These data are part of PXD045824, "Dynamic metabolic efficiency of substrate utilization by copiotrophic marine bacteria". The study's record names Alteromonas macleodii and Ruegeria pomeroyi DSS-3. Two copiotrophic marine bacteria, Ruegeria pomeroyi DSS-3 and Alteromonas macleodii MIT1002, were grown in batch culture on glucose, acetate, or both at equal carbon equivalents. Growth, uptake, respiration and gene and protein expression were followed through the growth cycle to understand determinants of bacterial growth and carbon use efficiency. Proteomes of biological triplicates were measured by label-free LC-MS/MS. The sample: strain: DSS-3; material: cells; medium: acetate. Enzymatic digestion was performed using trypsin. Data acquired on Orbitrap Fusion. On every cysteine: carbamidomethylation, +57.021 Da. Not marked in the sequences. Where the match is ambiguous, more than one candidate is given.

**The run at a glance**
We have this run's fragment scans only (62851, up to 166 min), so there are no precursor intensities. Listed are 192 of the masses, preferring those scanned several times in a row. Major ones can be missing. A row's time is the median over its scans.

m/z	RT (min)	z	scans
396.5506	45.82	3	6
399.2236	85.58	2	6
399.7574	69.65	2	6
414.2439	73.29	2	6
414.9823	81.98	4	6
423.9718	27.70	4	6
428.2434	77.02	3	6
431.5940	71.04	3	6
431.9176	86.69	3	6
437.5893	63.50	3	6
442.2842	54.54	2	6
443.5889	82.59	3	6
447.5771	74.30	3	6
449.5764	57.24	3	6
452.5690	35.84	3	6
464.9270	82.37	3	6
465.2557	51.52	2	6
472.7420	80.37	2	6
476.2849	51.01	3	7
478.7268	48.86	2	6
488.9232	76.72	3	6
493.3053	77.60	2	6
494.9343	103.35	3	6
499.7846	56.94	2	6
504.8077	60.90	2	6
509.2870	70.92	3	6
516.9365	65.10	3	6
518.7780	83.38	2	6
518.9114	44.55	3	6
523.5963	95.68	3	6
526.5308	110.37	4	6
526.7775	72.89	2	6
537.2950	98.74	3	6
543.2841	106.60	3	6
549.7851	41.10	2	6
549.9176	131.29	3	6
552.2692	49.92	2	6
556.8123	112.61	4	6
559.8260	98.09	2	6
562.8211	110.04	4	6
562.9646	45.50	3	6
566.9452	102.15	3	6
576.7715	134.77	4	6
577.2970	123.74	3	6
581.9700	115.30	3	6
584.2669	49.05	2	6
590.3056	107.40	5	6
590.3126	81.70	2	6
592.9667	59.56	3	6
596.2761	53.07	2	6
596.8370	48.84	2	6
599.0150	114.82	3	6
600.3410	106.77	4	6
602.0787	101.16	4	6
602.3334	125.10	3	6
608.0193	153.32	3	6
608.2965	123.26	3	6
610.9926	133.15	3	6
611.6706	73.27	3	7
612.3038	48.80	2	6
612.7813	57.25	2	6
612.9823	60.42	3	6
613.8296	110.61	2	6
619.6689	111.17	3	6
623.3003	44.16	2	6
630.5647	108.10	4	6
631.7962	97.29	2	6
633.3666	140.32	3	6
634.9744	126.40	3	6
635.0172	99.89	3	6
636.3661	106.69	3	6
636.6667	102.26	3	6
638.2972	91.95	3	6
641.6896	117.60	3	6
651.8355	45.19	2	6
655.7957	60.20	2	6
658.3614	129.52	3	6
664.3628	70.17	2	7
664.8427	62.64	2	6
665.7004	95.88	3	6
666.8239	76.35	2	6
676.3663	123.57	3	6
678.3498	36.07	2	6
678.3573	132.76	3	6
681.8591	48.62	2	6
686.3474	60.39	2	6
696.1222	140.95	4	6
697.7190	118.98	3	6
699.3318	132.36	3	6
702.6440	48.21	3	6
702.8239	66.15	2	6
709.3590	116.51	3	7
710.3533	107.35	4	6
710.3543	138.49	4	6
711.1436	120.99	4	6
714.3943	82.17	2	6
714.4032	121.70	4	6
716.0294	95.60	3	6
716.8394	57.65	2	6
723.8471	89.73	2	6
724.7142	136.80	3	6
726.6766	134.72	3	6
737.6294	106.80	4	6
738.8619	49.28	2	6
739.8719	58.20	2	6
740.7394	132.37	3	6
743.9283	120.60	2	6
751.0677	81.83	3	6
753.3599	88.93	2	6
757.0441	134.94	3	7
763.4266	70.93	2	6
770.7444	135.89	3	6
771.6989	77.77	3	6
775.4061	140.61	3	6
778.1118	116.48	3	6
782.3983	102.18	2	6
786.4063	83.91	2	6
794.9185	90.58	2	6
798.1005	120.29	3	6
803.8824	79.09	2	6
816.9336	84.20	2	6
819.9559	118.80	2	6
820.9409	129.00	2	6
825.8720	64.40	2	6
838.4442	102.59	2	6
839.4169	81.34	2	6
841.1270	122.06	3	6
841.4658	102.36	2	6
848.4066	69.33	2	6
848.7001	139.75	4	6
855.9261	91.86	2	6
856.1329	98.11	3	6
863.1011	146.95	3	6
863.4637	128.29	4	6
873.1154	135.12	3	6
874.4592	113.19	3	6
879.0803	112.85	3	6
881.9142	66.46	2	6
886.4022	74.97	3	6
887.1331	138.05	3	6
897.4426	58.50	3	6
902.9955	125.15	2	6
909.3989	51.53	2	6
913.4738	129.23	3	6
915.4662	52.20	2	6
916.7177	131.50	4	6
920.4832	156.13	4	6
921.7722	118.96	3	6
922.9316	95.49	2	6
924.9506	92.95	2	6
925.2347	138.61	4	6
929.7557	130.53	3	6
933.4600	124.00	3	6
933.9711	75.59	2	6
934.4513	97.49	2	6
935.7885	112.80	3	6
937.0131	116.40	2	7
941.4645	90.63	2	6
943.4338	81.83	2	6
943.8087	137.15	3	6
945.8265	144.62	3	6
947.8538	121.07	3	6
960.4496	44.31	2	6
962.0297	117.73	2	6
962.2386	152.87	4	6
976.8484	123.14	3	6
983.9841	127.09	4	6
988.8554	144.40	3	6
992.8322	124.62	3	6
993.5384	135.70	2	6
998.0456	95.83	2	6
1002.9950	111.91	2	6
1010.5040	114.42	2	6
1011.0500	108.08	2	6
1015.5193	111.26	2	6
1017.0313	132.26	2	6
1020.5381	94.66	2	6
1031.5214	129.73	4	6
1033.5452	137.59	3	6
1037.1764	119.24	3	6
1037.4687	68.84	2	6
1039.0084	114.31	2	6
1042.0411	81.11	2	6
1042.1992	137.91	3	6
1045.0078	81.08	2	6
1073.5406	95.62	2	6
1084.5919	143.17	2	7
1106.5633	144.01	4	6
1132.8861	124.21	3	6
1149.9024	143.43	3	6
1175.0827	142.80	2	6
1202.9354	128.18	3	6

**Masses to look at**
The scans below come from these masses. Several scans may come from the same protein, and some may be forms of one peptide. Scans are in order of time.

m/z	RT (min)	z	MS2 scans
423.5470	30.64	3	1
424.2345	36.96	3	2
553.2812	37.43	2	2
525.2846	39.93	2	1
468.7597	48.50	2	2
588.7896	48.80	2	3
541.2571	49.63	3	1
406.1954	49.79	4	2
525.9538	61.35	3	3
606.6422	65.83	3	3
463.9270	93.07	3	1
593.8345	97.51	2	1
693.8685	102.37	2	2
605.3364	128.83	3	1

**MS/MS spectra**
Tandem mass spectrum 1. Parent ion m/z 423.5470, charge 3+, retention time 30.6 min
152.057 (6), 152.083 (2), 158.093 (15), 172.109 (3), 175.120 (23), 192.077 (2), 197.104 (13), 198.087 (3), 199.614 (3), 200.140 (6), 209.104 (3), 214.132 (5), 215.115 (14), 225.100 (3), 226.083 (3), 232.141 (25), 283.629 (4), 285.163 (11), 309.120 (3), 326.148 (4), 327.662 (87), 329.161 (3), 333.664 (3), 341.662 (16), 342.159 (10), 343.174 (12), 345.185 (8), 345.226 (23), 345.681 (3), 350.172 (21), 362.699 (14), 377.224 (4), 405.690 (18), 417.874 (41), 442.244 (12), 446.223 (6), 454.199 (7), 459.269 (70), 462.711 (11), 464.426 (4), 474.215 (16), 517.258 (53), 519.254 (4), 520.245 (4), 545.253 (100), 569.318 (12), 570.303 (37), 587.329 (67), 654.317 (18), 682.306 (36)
What each peak is:
- 175.120: y1
- 232.141: y2
- 345.226: y3
- 459.269: y4
- 587.329: y5
- 362.699: y6++
- 214.132: b2
- 343.174: b3
- 474.215: b4
- 545.253: b5
- 682.306: b6
- 341.662: b6++
- 405.690: b7++
- 462.711: b8++
- 519.254: b9++
- 158.093: y1-NH3
- 215.115: y2-NH3
- 442.244: y4-NH3
- 570.303: y5-NH3
- 197.104: b2-NH3
- 326.148: b3-NH3
- 454.199: b8-NH3++
- 446.223: a4
- 517.258: a5
- 654.317: a6
- 417.874: parent-NH3+++
- 209.104: int AH
Candidate sequences: {"GREMAHQNLGR": 0.99}
Protein: Translation initiation factor IF-3 (infC, Q5LQ58)

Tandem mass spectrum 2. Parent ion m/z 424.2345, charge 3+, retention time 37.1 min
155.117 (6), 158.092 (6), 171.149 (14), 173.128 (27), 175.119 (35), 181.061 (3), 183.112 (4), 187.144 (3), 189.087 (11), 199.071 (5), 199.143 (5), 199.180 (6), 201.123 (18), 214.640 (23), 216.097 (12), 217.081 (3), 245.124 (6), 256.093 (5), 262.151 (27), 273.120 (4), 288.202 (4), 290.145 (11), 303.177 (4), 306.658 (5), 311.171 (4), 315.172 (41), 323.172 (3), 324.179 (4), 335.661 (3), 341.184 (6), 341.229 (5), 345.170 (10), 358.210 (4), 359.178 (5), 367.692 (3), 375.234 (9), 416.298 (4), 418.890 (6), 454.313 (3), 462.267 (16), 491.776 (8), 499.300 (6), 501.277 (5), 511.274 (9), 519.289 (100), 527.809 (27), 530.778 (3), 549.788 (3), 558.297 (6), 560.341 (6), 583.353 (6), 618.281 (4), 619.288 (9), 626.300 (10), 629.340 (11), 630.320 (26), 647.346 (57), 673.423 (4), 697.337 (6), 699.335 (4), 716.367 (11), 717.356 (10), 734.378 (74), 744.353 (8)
What each peak is:
- 175.119: y1
- 288.202: y2
- 416.298: y3
- 499.300: y8++
- 527.809: y9++
- 217.081: b2
- 158.092: y1-NH3
- 199.071: b2-H2O
- 256.093: b3-H2O
- 189.087: a2
Candidate sequences: {"DTGPRVNDKIR": 0.60, "anything else": 0.40}
Protein: Translation initiation factor IF-3 (infC, Q5LQ58), if the peptide is right

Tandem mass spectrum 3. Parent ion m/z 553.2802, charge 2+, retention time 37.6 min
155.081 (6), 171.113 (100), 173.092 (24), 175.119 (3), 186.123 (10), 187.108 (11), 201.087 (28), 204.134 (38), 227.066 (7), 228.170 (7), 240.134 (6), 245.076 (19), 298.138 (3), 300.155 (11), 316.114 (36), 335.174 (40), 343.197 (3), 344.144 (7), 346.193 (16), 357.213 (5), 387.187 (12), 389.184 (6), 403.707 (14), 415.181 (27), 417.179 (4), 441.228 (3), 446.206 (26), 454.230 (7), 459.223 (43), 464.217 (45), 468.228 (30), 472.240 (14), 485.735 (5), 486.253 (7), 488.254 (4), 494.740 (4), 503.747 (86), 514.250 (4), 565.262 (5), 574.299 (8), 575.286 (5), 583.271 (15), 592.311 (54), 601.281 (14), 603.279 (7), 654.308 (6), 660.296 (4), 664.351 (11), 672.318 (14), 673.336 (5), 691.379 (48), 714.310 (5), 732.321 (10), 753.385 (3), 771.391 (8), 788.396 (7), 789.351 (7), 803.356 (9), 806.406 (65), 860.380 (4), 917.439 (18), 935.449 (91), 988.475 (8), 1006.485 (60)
What each peak is:
- 204.134: y2
- 335.174: y3
- 464.217: y4
- 592.311: y5
- 691.379: y6
- 346.193: y6++
- 806.406: y7
- 403.707: y7++
- 935.449: y8
- 468.228: y8++
- 1006.485: y9
- 503.747: y9++
- 171.113: b2
- 300.155: b3
- 415.181: b4
- 514.250: b5
- 771.391: b7
- 186.123: y2-H2O
- 187.108: y2-NH3
- 446.206: y4-H2O
- 574.299: y5-H2O
- 575.286: y5-NH3
- 788.396: y7-H2O
- 917.439: y8-H2O
- 459.223: y8-H2O++
- 988.475: y9-H2O
- 494.740: y9-H2O++
- 387.187: a4
- 486.253: a5
- 173.092: int AE-CO
- 201.087: int AE
- 227.066: int ED-H2O
- 228.170: int VK
- 245.076: int ED
- 316.114: int AED
- 343.197: int DVK
- 344.144: int EDV
- 357.213: int VKE
- 389.184: int KEM
- 472.240: int EDVK
- 488.254: int VKEM
Candidate sequences: {"VAEDVKEMGK": 0.99}
Protein: Translation initiation factor IF-3 (infC, Q5LQ58)

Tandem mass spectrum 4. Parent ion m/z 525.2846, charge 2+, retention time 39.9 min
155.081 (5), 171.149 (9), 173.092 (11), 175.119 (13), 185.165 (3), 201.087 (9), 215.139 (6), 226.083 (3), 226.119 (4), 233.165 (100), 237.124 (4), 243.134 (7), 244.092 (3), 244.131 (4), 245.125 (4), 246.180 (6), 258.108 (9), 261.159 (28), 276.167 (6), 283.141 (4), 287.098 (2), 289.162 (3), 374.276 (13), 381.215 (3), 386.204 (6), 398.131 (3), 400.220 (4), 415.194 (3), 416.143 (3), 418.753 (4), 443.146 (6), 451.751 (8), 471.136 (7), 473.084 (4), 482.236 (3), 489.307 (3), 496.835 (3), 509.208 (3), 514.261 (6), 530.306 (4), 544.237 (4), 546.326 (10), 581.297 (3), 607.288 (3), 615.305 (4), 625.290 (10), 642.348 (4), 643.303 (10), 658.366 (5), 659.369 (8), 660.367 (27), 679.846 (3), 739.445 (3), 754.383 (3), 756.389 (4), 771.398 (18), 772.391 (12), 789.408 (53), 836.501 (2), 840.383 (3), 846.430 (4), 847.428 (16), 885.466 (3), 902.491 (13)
What each peak is:
- 246.180: y2
- 374.276: y3
- 489.307: y4
- 546.326: y5
- 660.367: y6
- 789.408: y7
- 902.491: y8
- 451.751: y8++
- 261.159: b2
- 642.348: y6-H2O
- 771.398: y7-H2O
- 772.391: y7-NH3
- 386.204: y7-H2O++
- 885.466: y8-NH3
- 544.237: b5-NH3
- 233.165: a2
- 215.139: int LE-CO
- 226.083: int EN-H2O
- 243.134: int LE
- 244.092: int EN
- 287.098: int NGD
- 400.220: int GDKV
- 415.194: int NGDK
- 416.143: int ENGD
Candidate sequences: {"FLENGDKVK": 0.99}
Protein: Translation initiation factor IF-3 (infC, Q5LQ58)

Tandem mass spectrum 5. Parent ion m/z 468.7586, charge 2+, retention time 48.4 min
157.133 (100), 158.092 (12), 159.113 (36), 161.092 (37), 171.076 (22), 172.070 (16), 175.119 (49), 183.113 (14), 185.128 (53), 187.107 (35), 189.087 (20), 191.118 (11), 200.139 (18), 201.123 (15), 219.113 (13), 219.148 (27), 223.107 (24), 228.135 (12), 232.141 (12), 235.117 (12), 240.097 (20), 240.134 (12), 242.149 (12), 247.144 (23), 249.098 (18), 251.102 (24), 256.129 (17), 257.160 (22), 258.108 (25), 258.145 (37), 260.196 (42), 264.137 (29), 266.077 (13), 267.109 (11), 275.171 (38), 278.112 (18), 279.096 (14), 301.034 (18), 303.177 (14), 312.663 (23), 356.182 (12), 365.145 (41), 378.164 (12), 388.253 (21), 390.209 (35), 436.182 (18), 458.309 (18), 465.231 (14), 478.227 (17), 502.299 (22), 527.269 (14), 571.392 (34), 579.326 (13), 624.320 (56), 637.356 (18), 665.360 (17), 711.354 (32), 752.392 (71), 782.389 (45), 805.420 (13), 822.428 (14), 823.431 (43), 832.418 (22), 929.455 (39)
What each peak is:
- 275.171: y2
- 388.253: y3
- 502.299: y4
- 665.360: y5
- 752.392: y6
- 823.431: y7
- 185.128: b2
- 257.160: y2-H2O
- 258.145: y2-NH3
- 805.420: y7-H2O
- 157.133: a2
- 365.145: int SYN
- 436.182: int ASYN
- 478.227: int SYNI
Candidate sequences: {"LASYNIQK": 0.99}
Protein: Endonuclease/exonuclease/phosphatase family protein (SPO2482, Q5LQK7)

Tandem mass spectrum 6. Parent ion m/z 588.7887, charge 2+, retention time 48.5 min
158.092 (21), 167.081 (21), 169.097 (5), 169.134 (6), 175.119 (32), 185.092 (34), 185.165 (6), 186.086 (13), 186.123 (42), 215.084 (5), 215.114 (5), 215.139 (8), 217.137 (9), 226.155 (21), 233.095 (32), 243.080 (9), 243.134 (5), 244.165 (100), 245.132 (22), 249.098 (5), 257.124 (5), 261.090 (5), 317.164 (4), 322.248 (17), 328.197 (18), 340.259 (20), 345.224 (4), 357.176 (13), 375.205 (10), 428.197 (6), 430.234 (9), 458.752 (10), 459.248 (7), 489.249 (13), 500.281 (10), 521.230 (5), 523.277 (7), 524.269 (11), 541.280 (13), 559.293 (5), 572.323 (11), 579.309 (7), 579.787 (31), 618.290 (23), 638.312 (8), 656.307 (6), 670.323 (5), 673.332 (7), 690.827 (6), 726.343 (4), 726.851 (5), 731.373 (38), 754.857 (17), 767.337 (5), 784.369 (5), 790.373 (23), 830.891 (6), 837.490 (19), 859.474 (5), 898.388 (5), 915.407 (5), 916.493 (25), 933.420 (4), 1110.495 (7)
What each peak is:
- 244.165: y2
- 375.205: y3
- 489.249: y4
- 618.290: y5
- 731.373: y6
- 859.474: y7
- 430.234: y7++
- 916.493: y8
- 458.752: y8++
- 524.269: y9++
- 261.090: b2
- 559.293: b5
- 933.420: b8
- 226.155: y2-H2O
- 243.080: b2-H2O
- 428.197: b4-H2O
- 541.280: b5-H2O
- 670.323: b6-H2O
- 784.369: b7-H2O
- 915.407: b8-H2O
- 233.095: a2
- 579.787: parent-H2O++
- 186.123: int GK
- 215.139: int IE-CO
- 243.134: int IE
- 317.164: int MGK
- 357.176: int IEN
Candidate sequences: {"EMGKIENMPK": 0.99}
Protein: Translation initiation factor IF-3 (infC, Q5LQ58)

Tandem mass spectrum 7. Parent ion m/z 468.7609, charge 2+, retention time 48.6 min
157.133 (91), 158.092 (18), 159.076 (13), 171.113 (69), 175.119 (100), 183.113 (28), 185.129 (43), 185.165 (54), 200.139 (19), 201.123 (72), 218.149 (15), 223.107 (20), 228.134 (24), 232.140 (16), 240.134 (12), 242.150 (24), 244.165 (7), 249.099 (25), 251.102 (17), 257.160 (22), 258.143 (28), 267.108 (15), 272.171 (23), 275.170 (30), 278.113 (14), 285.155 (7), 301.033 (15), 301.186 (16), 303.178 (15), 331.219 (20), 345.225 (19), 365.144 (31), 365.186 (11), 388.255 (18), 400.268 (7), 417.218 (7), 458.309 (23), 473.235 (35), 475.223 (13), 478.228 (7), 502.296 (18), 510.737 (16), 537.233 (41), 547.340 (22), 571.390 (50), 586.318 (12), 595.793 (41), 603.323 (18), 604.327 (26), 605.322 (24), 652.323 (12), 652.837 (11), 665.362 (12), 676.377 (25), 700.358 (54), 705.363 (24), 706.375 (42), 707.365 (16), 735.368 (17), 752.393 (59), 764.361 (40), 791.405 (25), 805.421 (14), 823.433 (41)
The same precursor as scan 5 and at about the same time. Recurring here: that scan's b2, y2, y3, y4, y5, y6 and y7.
What each peak is:
- 275.170: y2
- 388.255: y3
- 502.296: y4
- 665.362: y5
- 752.393: y6
- 823.433: y7
- 185.129: b2
- 257.160: y2-H2O
- 258.143: y2-NH3
- 735.368: y6-NH3
- 805.421: y7-H2O
- 417.218: b4-H2O
- 157.133: a2
- 244.165: a3
- 365.144: int SYN
- 478.228: int SYNI
Candidate sequences: {"LASYNIQK": 0.99}
Protein: Endonuclease/exonuclease/phosphatase family protein (SPO2482, Q5LQK7)

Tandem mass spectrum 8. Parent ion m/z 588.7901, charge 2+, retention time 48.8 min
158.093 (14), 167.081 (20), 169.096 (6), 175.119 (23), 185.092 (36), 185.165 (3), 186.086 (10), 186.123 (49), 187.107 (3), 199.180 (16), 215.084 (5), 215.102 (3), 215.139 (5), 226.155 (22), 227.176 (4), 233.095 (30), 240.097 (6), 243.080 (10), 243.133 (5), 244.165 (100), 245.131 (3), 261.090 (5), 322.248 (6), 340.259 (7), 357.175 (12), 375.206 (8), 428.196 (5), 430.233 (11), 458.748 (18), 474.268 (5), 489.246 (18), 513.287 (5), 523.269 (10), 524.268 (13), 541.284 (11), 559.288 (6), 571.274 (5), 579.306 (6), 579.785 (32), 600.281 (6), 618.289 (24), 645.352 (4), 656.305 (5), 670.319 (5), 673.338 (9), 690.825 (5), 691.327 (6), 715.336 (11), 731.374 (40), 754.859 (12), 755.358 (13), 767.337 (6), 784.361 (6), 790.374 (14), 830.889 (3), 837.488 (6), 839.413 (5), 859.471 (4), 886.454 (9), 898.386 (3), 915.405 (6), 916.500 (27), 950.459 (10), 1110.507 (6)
The same precursor as scan 6 and at about the same time. The peaks in common include scan 6's y4, y5, y6, y7, y7++, y8, y8++ and y9++.
What each peak is:
- 244.165: y2
- 375.206: y3
- 489.246: y4
- 618.289: y5
- 731.374: y6
- 859.471: y7
- 430.233: y7++
- 916.500: y8
- 458.748: y8++
- 524.268: y9++
- 261.090: b2
- 559.288: b5
- 226.155: y2-H2O
- 600.281: y5-H2O
- 243.080: b2-H2O
- 428.196: b4-H2O
- 541.284: b5-H2O
- 670.319: b6-H2O
- 784.361: b7-H2O
- 915.405: b8-H2O
- 233.095: a2
- 579.785: parent-H2O++
- 186.123: int GK
- 215.139: int IE-CO
- 243.133: int IE
- 357.175: int IEN
Candidate sequences: {"EMGKIENMPK": 0.99}
Protein: Translation initiation factor IF-3 (infC, Q5LQ58)

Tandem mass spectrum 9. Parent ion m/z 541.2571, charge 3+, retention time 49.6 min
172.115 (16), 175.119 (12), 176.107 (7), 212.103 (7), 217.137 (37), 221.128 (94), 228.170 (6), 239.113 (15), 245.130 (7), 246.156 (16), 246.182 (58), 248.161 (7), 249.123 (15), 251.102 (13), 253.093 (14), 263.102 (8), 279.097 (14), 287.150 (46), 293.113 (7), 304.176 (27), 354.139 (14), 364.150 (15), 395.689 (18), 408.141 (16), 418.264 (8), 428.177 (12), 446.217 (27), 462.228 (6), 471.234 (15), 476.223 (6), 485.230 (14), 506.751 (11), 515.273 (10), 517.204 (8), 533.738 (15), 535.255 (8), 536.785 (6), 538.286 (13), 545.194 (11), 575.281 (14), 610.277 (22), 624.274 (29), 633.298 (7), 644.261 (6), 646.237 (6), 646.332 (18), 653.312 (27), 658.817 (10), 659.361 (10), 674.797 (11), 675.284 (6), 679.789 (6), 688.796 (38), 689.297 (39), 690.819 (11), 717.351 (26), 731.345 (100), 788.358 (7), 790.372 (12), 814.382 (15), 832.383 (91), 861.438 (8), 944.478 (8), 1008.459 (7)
What each peak is:
- 246.182: y2
- 538.286: y4
- 653.312: y5
- 790.372: y6
- 395.689: y6++
- 446.217: y7++
- 304.176: b2
- 515.273: b4
- 731.345: b6
- 485.230: b8++
- 624.274: b10++
- 688.796: b11++
- 228.170: y2-H2O
- 287.150: b2-NH3
- 814.382: b7-H2O
- 476.223: b8-H2O++
- 533.738: b9-H2O++
- 679.789: b11-H2O++
- 535.255: parent-H2O+++
- 212.103: int PN
- 239.113: int TH
- 251.102: int DY-CO
- 253.093: int HD
- 279.097: int DY
- 293.113: int YE
- 354.139: int DTH
- 408.141: int DYE
- 428.177: int PNTD
- 517.204: int THDY
- 545.194: int HDYE
- 689.297: b11++ 13C
Candidate sequences: {"FRPNTDTHDYEVK": 0.99}
Protein: Translation initiation factor IF-3 (infC, Q5LQ58)
Apparently also in the isolation window: TFDAAEAEAR (2+), giving y1 175.119, y2 246.156, b2 249.123, b3 364.150, y5 575.281, y7 717.351, y8 832.383

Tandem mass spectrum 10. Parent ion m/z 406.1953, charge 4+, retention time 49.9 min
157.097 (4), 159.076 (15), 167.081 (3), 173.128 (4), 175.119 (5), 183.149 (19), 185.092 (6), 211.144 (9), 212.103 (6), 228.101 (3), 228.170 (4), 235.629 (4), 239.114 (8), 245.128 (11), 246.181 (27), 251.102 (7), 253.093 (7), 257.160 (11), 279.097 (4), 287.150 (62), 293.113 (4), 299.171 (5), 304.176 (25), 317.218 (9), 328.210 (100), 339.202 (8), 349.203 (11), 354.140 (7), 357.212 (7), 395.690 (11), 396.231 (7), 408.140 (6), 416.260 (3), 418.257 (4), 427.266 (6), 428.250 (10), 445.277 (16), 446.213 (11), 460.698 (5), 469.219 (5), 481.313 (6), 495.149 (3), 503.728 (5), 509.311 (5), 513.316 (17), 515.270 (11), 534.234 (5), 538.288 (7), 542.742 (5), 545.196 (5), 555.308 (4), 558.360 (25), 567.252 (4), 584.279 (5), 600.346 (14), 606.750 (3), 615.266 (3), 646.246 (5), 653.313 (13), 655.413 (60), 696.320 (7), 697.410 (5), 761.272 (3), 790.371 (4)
The same neutral mass as scan 9, in a different charge state and at about the same time. Shared peaks include that scan's b2, b4, y2, y4, y5, y6, y6++ and y7++.
What each peak is:
- 246.181: y2
- 538.288: y4
- 653.313: y5
- 790.371: y6
- 395.690: y6++
- 446.213: y7++
- 503.728: y8++
- 304.176: b2
- 515.270: b4
- 542.742: b9++
- 228.170: y2-H2O
- 357.212: y3-H2O
- 287.150: b2-NH3
- 534.234: b9-NH3++
- 615.266: b10-H2O++
- 354.140: int DTH
- 408.140: int DYE
- 545.196: int HDYE
Candidate sequences: {"FRPNTDTHDYEVK": 0.99}
Protein: Translation initiation factor IF-3 (infC, Q5LQ58)

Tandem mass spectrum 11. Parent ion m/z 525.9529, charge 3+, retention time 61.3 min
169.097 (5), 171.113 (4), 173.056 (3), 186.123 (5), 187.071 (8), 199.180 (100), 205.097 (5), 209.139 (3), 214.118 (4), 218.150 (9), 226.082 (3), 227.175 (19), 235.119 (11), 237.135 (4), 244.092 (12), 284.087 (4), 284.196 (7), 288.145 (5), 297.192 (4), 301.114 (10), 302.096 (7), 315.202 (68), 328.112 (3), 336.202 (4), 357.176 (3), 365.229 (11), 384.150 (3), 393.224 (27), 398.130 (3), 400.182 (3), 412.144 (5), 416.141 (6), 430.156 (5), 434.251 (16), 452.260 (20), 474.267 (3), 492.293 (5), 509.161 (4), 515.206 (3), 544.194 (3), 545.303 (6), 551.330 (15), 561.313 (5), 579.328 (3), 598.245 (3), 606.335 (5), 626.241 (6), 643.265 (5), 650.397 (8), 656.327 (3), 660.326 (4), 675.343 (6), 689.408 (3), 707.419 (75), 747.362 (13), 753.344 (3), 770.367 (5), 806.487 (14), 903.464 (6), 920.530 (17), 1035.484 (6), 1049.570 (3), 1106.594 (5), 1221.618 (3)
What each peak is:
- 218.150: y2
- 315.202: y3
- 452.260: y4
- 551.330: y5
- 650.397: y6
- 707.419: y7
- 806.487: y8
- 920.530: y9
- 1049.570: y10
- 1106.594: y11
- 1221.618: y12
- 675.343: y14++
- 227.175: b2
- 284.196: b3
- 656.327: b7
- 770.367: b8
- 297.192: y3-H2O
- 434.251: y4-H2O
- 753.344: b8-NH3
- 199.180: a2
- 169.097: int PA
- 171.113: int IG
- 173.056: int DG
- 186.123: int NV-CO
- 187.071: int AD
- 209.139: int VH-CO
- 214.118: int NV
- 226.082: int EN-H2O
- 235.119: int HP
- 237.135: int VH
- 244.092: int EN
- 284.087: int DGE-H2O
- 301.114: int GEN
- 302.096: int DGE
- 336.202: int VVH
- 357.176: int IGAD
- 393.224: int GVVH
- 400.182: int GENV
- 416.141: int DGEN
Candidate sequences: {"LIGADGENVGVVHPAK": 0.99}
Protein: Translation initiation factor IF-3 (infC, Q5LQ58)

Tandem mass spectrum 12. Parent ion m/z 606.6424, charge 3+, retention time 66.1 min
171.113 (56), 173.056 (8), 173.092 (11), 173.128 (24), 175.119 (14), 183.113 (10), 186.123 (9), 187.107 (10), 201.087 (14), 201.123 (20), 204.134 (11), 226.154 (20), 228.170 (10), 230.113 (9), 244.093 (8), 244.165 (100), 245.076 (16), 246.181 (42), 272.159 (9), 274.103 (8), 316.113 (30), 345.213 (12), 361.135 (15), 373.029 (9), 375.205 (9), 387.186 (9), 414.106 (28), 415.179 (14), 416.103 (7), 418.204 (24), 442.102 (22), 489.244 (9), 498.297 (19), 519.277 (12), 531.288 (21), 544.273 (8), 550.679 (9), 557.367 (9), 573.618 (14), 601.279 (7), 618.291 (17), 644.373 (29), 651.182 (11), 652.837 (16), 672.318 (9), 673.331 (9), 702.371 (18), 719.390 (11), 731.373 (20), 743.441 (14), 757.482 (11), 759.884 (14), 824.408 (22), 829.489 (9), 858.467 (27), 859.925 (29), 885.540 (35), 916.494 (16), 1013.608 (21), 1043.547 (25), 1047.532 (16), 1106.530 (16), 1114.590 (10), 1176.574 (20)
Relative to scan 8, the neutral mass is about 641.34 Da heavier. Shared peaks include scan 8's y2, y3, y4, y5, y6 and y8.
What each peak is:
- 244.165: y2
- 375.205: y3
- 489.244: y4
- 618.291: y5
- 731.373: y6
- 916.494: y8
- 1047.532: y9
- 1176.574: y10
- 652.837: y11++
- 702.371: y12++
- 759.884: y13++
- 824.408: y14++
- 859.925: y15++
- 573.618: y15+++
- 171.113: b2
- 415.179: b4
- 544.273: b10++
- 226.154: y2-H2O
- 272.159: a3
- 387.186: a4
- 316.113: int AED
Candidate sequences: {"VAEDVKEMGKIENMPK": 0.99}
Protein: Translation initiation factor IF-3 (infC, Q5LQ58)

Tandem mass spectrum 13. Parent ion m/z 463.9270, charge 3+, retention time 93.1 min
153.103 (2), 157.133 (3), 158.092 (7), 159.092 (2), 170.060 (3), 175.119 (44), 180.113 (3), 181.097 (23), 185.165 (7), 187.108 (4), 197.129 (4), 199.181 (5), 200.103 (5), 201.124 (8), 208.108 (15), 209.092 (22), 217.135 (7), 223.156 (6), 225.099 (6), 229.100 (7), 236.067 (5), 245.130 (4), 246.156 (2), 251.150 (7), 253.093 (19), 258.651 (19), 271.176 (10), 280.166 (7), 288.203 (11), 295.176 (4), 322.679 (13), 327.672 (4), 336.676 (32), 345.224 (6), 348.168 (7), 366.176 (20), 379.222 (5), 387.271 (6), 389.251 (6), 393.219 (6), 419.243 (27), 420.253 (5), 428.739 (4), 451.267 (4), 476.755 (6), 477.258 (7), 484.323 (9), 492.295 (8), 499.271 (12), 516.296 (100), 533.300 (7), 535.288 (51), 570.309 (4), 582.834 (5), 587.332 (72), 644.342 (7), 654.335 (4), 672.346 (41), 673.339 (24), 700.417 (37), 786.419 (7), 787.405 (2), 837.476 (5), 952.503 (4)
What each peak is:
- 175.119: y1
- 288.203: y2
- 419.243: y3
- 516.296: y4
- 258.651: y4++
- 587.332: y5
- 700.417: y6
- 837.476: y7
- 952.503: y8
- 476.755: y8++
- 533.300: y9++
- 582.834: y10++
- 158.092: y1-NH3
- 271.176: y2-NH3
- 499.271: y4-NH3
- 570.309: y5-NH3
- 208.108: b2-H2O
- 209.092: b2-NH3
- 535.288: b5-H2O
- 672.346: b6-H2O
- 336.676: b6-H2O++
- 786.419: b7-NH3
- 393.219: b7-H2O++
- 428.739: b8-H2O++
- 477.258: b9-H2O++
- 197.129: int PV
- 217.135: int ML-CO
- 223.156: int HL-CO
- 225.099: int DH-CO
- 229.100: int PM
- 245.130: int ML
- 251.150: int HL
- 253.093: int DH
- 366.176: int LDH
Candidate sequences: {"QPVLDHLAPMLR": 0.99}
Protein: Endonuclease/exonuclease/phosphatase family protein (SPO2482, Q5LQK7)

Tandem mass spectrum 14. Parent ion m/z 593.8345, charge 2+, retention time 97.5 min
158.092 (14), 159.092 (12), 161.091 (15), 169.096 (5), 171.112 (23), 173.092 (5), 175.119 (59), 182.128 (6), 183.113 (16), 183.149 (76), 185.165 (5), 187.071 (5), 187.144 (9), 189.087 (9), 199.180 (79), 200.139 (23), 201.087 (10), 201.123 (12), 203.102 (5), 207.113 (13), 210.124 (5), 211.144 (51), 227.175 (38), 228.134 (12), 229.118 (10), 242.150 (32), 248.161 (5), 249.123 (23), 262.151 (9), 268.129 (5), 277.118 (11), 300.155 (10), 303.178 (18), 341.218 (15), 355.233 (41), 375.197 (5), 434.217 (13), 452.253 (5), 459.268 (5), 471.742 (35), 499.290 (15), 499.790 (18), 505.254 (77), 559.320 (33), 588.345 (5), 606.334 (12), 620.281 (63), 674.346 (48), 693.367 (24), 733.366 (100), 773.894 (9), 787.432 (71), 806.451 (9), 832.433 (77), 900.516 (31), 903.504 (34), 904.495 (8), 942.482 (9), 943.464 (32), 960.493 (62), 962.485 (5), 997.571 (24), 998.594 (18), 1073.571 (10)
What each peak is:
- 175.119: y1
- 303.178: y3
- 434.217: y4
- 505.254: y5
- 620.281: y6
- 733.366: y7
- 832.433: y8
- 960.493: y9
- 1073.571: y10
- 227.175: b2
- 355.233: b3
- 158.092: y1-NH3
- 942.482: y9-H2O
- 943.464: y9-NH3
- 471.742: y9-H2O++
- 199.180: a2
- 187.071: int DA
- 200.139: int QV-CO
- 201.123: int LD-CO
- 228.134: int QV
- 229.118: int LD
- 242.150: int LQ
- 300.155: int LDA
- 341.218: int LQV
Candidate sequences: {"ILQVLDAMGAR": 0.99}
Protein: Endonuclease/exonuclease/phosphatase family protein (SPO2482, Q5LQK7)
Apparently also in the isolation window: TSPLLDALAER (2+), giving b2 189.087, y3 375.197, y5 559.320, y6 674.346, y7 787.432, y8 900.516, y9 997.571

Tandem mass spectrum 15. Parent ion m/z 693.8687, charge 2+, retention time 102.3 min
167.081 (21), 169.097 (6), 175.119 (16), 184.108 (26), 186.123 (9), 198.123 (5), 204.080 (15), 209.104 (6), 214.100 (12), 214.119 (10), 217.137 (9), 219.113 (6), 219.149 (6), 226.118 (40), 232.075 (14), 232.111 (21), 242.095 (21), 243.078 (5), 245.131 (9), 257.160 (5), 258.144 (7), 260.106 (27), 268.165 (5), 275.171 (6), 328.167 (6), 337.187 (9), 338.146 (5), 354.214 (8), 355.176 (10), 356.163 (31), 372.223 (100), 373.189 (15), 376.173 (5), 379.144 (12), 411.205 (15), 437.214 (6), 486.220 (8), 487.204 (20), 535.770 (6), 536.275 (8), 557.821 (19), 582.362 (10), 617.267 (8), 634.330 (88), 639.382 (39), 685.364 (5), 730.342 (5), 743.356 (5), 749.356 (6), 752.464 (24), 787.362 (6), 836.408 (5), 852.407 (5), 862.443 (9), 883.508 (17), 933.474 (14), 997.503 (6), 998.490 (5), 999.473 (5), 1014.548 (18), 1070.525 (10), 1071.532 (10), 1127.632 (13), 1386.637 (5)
What each peak is:
- 275.171: y2
- 372.223: y3
- 582.362: y5
- 639.382: y6
- 752.464: y7
- 883.508: y8
- 1014.548: y9
- 1127.632: y10
- 260.106: b2
- 373.189: b3
- 257.160: y2-H2O
- 258.144: y2-NH3
- 354.214: y3-H2O
- 242.095: b2-H2O
- 243.078: b2-NH3
- 355.176: b3-H2O
- 356.163: b3-NH3
- 486.220: b4-H2O
- 487.204: b4-NH3
- 730.342: b6-H2O
- 787.362: b7-H2O
- 997.503: b9-H2O
- 998.490: b9-NH3
- 232.111: a2
- 198.123: int PQ-CO
- 217.137: int MI-CO
- 226.118: int PQ
- 245.131: int MI
- 268.165: int IGP
- 376.173: int MIM
Candidate sequences: {"QMIMMIGPLPQK": 0.99}
Protein: Translation initiation factor IF-3 (infC, Q5LQ58)
Apparently also in the isolation window: GGVCAFVDAEHALDPQYAR (3+), giving y1 175.119, b3 214.119, y5 634.330, y6 749.356, y7 862.443, y8 933.474

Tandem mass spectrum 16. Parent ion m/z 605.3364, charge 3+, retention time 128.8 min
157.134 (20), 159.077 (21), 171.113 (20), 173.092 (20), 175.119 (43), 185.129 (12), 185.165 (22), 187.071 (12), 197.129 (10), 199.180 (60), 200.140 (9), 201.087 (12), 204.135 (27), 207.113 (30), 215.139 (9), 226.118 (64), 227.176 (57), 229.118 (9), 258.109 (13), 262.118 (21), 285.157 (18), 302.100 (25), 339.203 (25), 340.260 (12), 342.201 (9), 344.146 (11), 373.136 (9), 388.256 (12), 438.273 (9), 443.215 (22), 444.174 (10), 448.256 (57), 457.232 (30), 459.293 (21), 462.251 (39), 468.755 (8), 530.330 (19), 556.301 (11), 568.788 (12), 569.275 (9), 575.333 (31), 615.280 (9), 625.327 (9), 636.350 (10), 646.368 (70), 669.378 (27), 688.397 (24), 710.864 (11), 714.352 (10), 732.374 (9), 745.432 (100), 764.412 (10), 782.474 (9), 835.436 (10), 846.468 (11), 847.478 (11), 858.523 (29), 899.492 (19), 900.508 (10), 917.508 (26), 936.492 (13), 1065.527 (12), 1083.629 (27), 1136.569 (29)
What each peak is:
- 175.119: y1
- 462.251: y4
- 575.333: y5
- 646.368: y6
- 745.432: y7
- 858.523: y8
- 1083.629: y10
- 262.118: b2
- 615.280: b6-NH3
- 714.352: b7-NH3
- 339.203: int PQI
- 438.273: int VPQI
Candidate sequences: {"FNAEAVVPQIVAIGMVR": 0.99}
Protein: Membrane protein (SPO2671, Q5LQ25)

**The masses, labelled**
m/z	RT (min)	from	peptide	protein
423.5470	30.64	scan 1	GREMAHQNLGR	infC
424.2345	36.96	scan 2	DTGPRVNDKIR (uncertain)	infC, if the peptide is right
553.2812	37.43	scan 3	VAEDVKEMGK	infC
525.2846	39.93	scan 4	FLENGDKVK	infC
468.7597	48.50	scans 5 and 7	LASYNIQK	Endonuclease/exonuclease/phosphatase family protein (Q5LQK7)
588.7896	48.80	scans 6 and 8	EMGKIENMPK	infC
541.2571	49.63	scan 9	FRPNTDTHDYEVK	infC
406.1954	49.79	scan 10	FRPNTDTHDYEVK	infC
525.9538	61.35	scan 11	LIGADGENVGVVHPAK	infC
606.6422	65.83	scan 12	VAEDVKEMGKIENMPK	infC
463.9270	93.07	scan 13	QPVLDHLAPMLR	Endonuclease/exonuclease/phosphatase family protein (Q5LQK7)
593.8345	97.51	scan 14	ILQVLDAMGAR	Endonuclease/exonuclease/phosphatase family protein (Q5LQK7)
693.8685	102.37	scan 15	QMIMMIGPLPQK	infC
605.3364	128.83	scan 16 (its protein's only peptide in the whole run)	FNAEAVVPQIVAIGMVR	Membrane protein (Q5LQ25) (rests on one peptide)

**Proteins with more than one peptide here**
- Scans 1, 3, 4, 6, 8, 9, 10, 11, 12 and 15: 8 peptides of Translation initiation factor IF-3 (infC, Q5LQ58). These scans cover residues 29-44, 101-113, 120-128, 135-145, 151-166 and 171-182 of its 182 residues. Scan 2 may belong here too.
- Scans 5, 7, 13 and 14: 3 peptides of Endonuclease/exonuclease/phosphatase family protein (SPO2482, Q5LQK7). These scans cover residues 8-15, 28-38 and 166-177 of its 233 residues.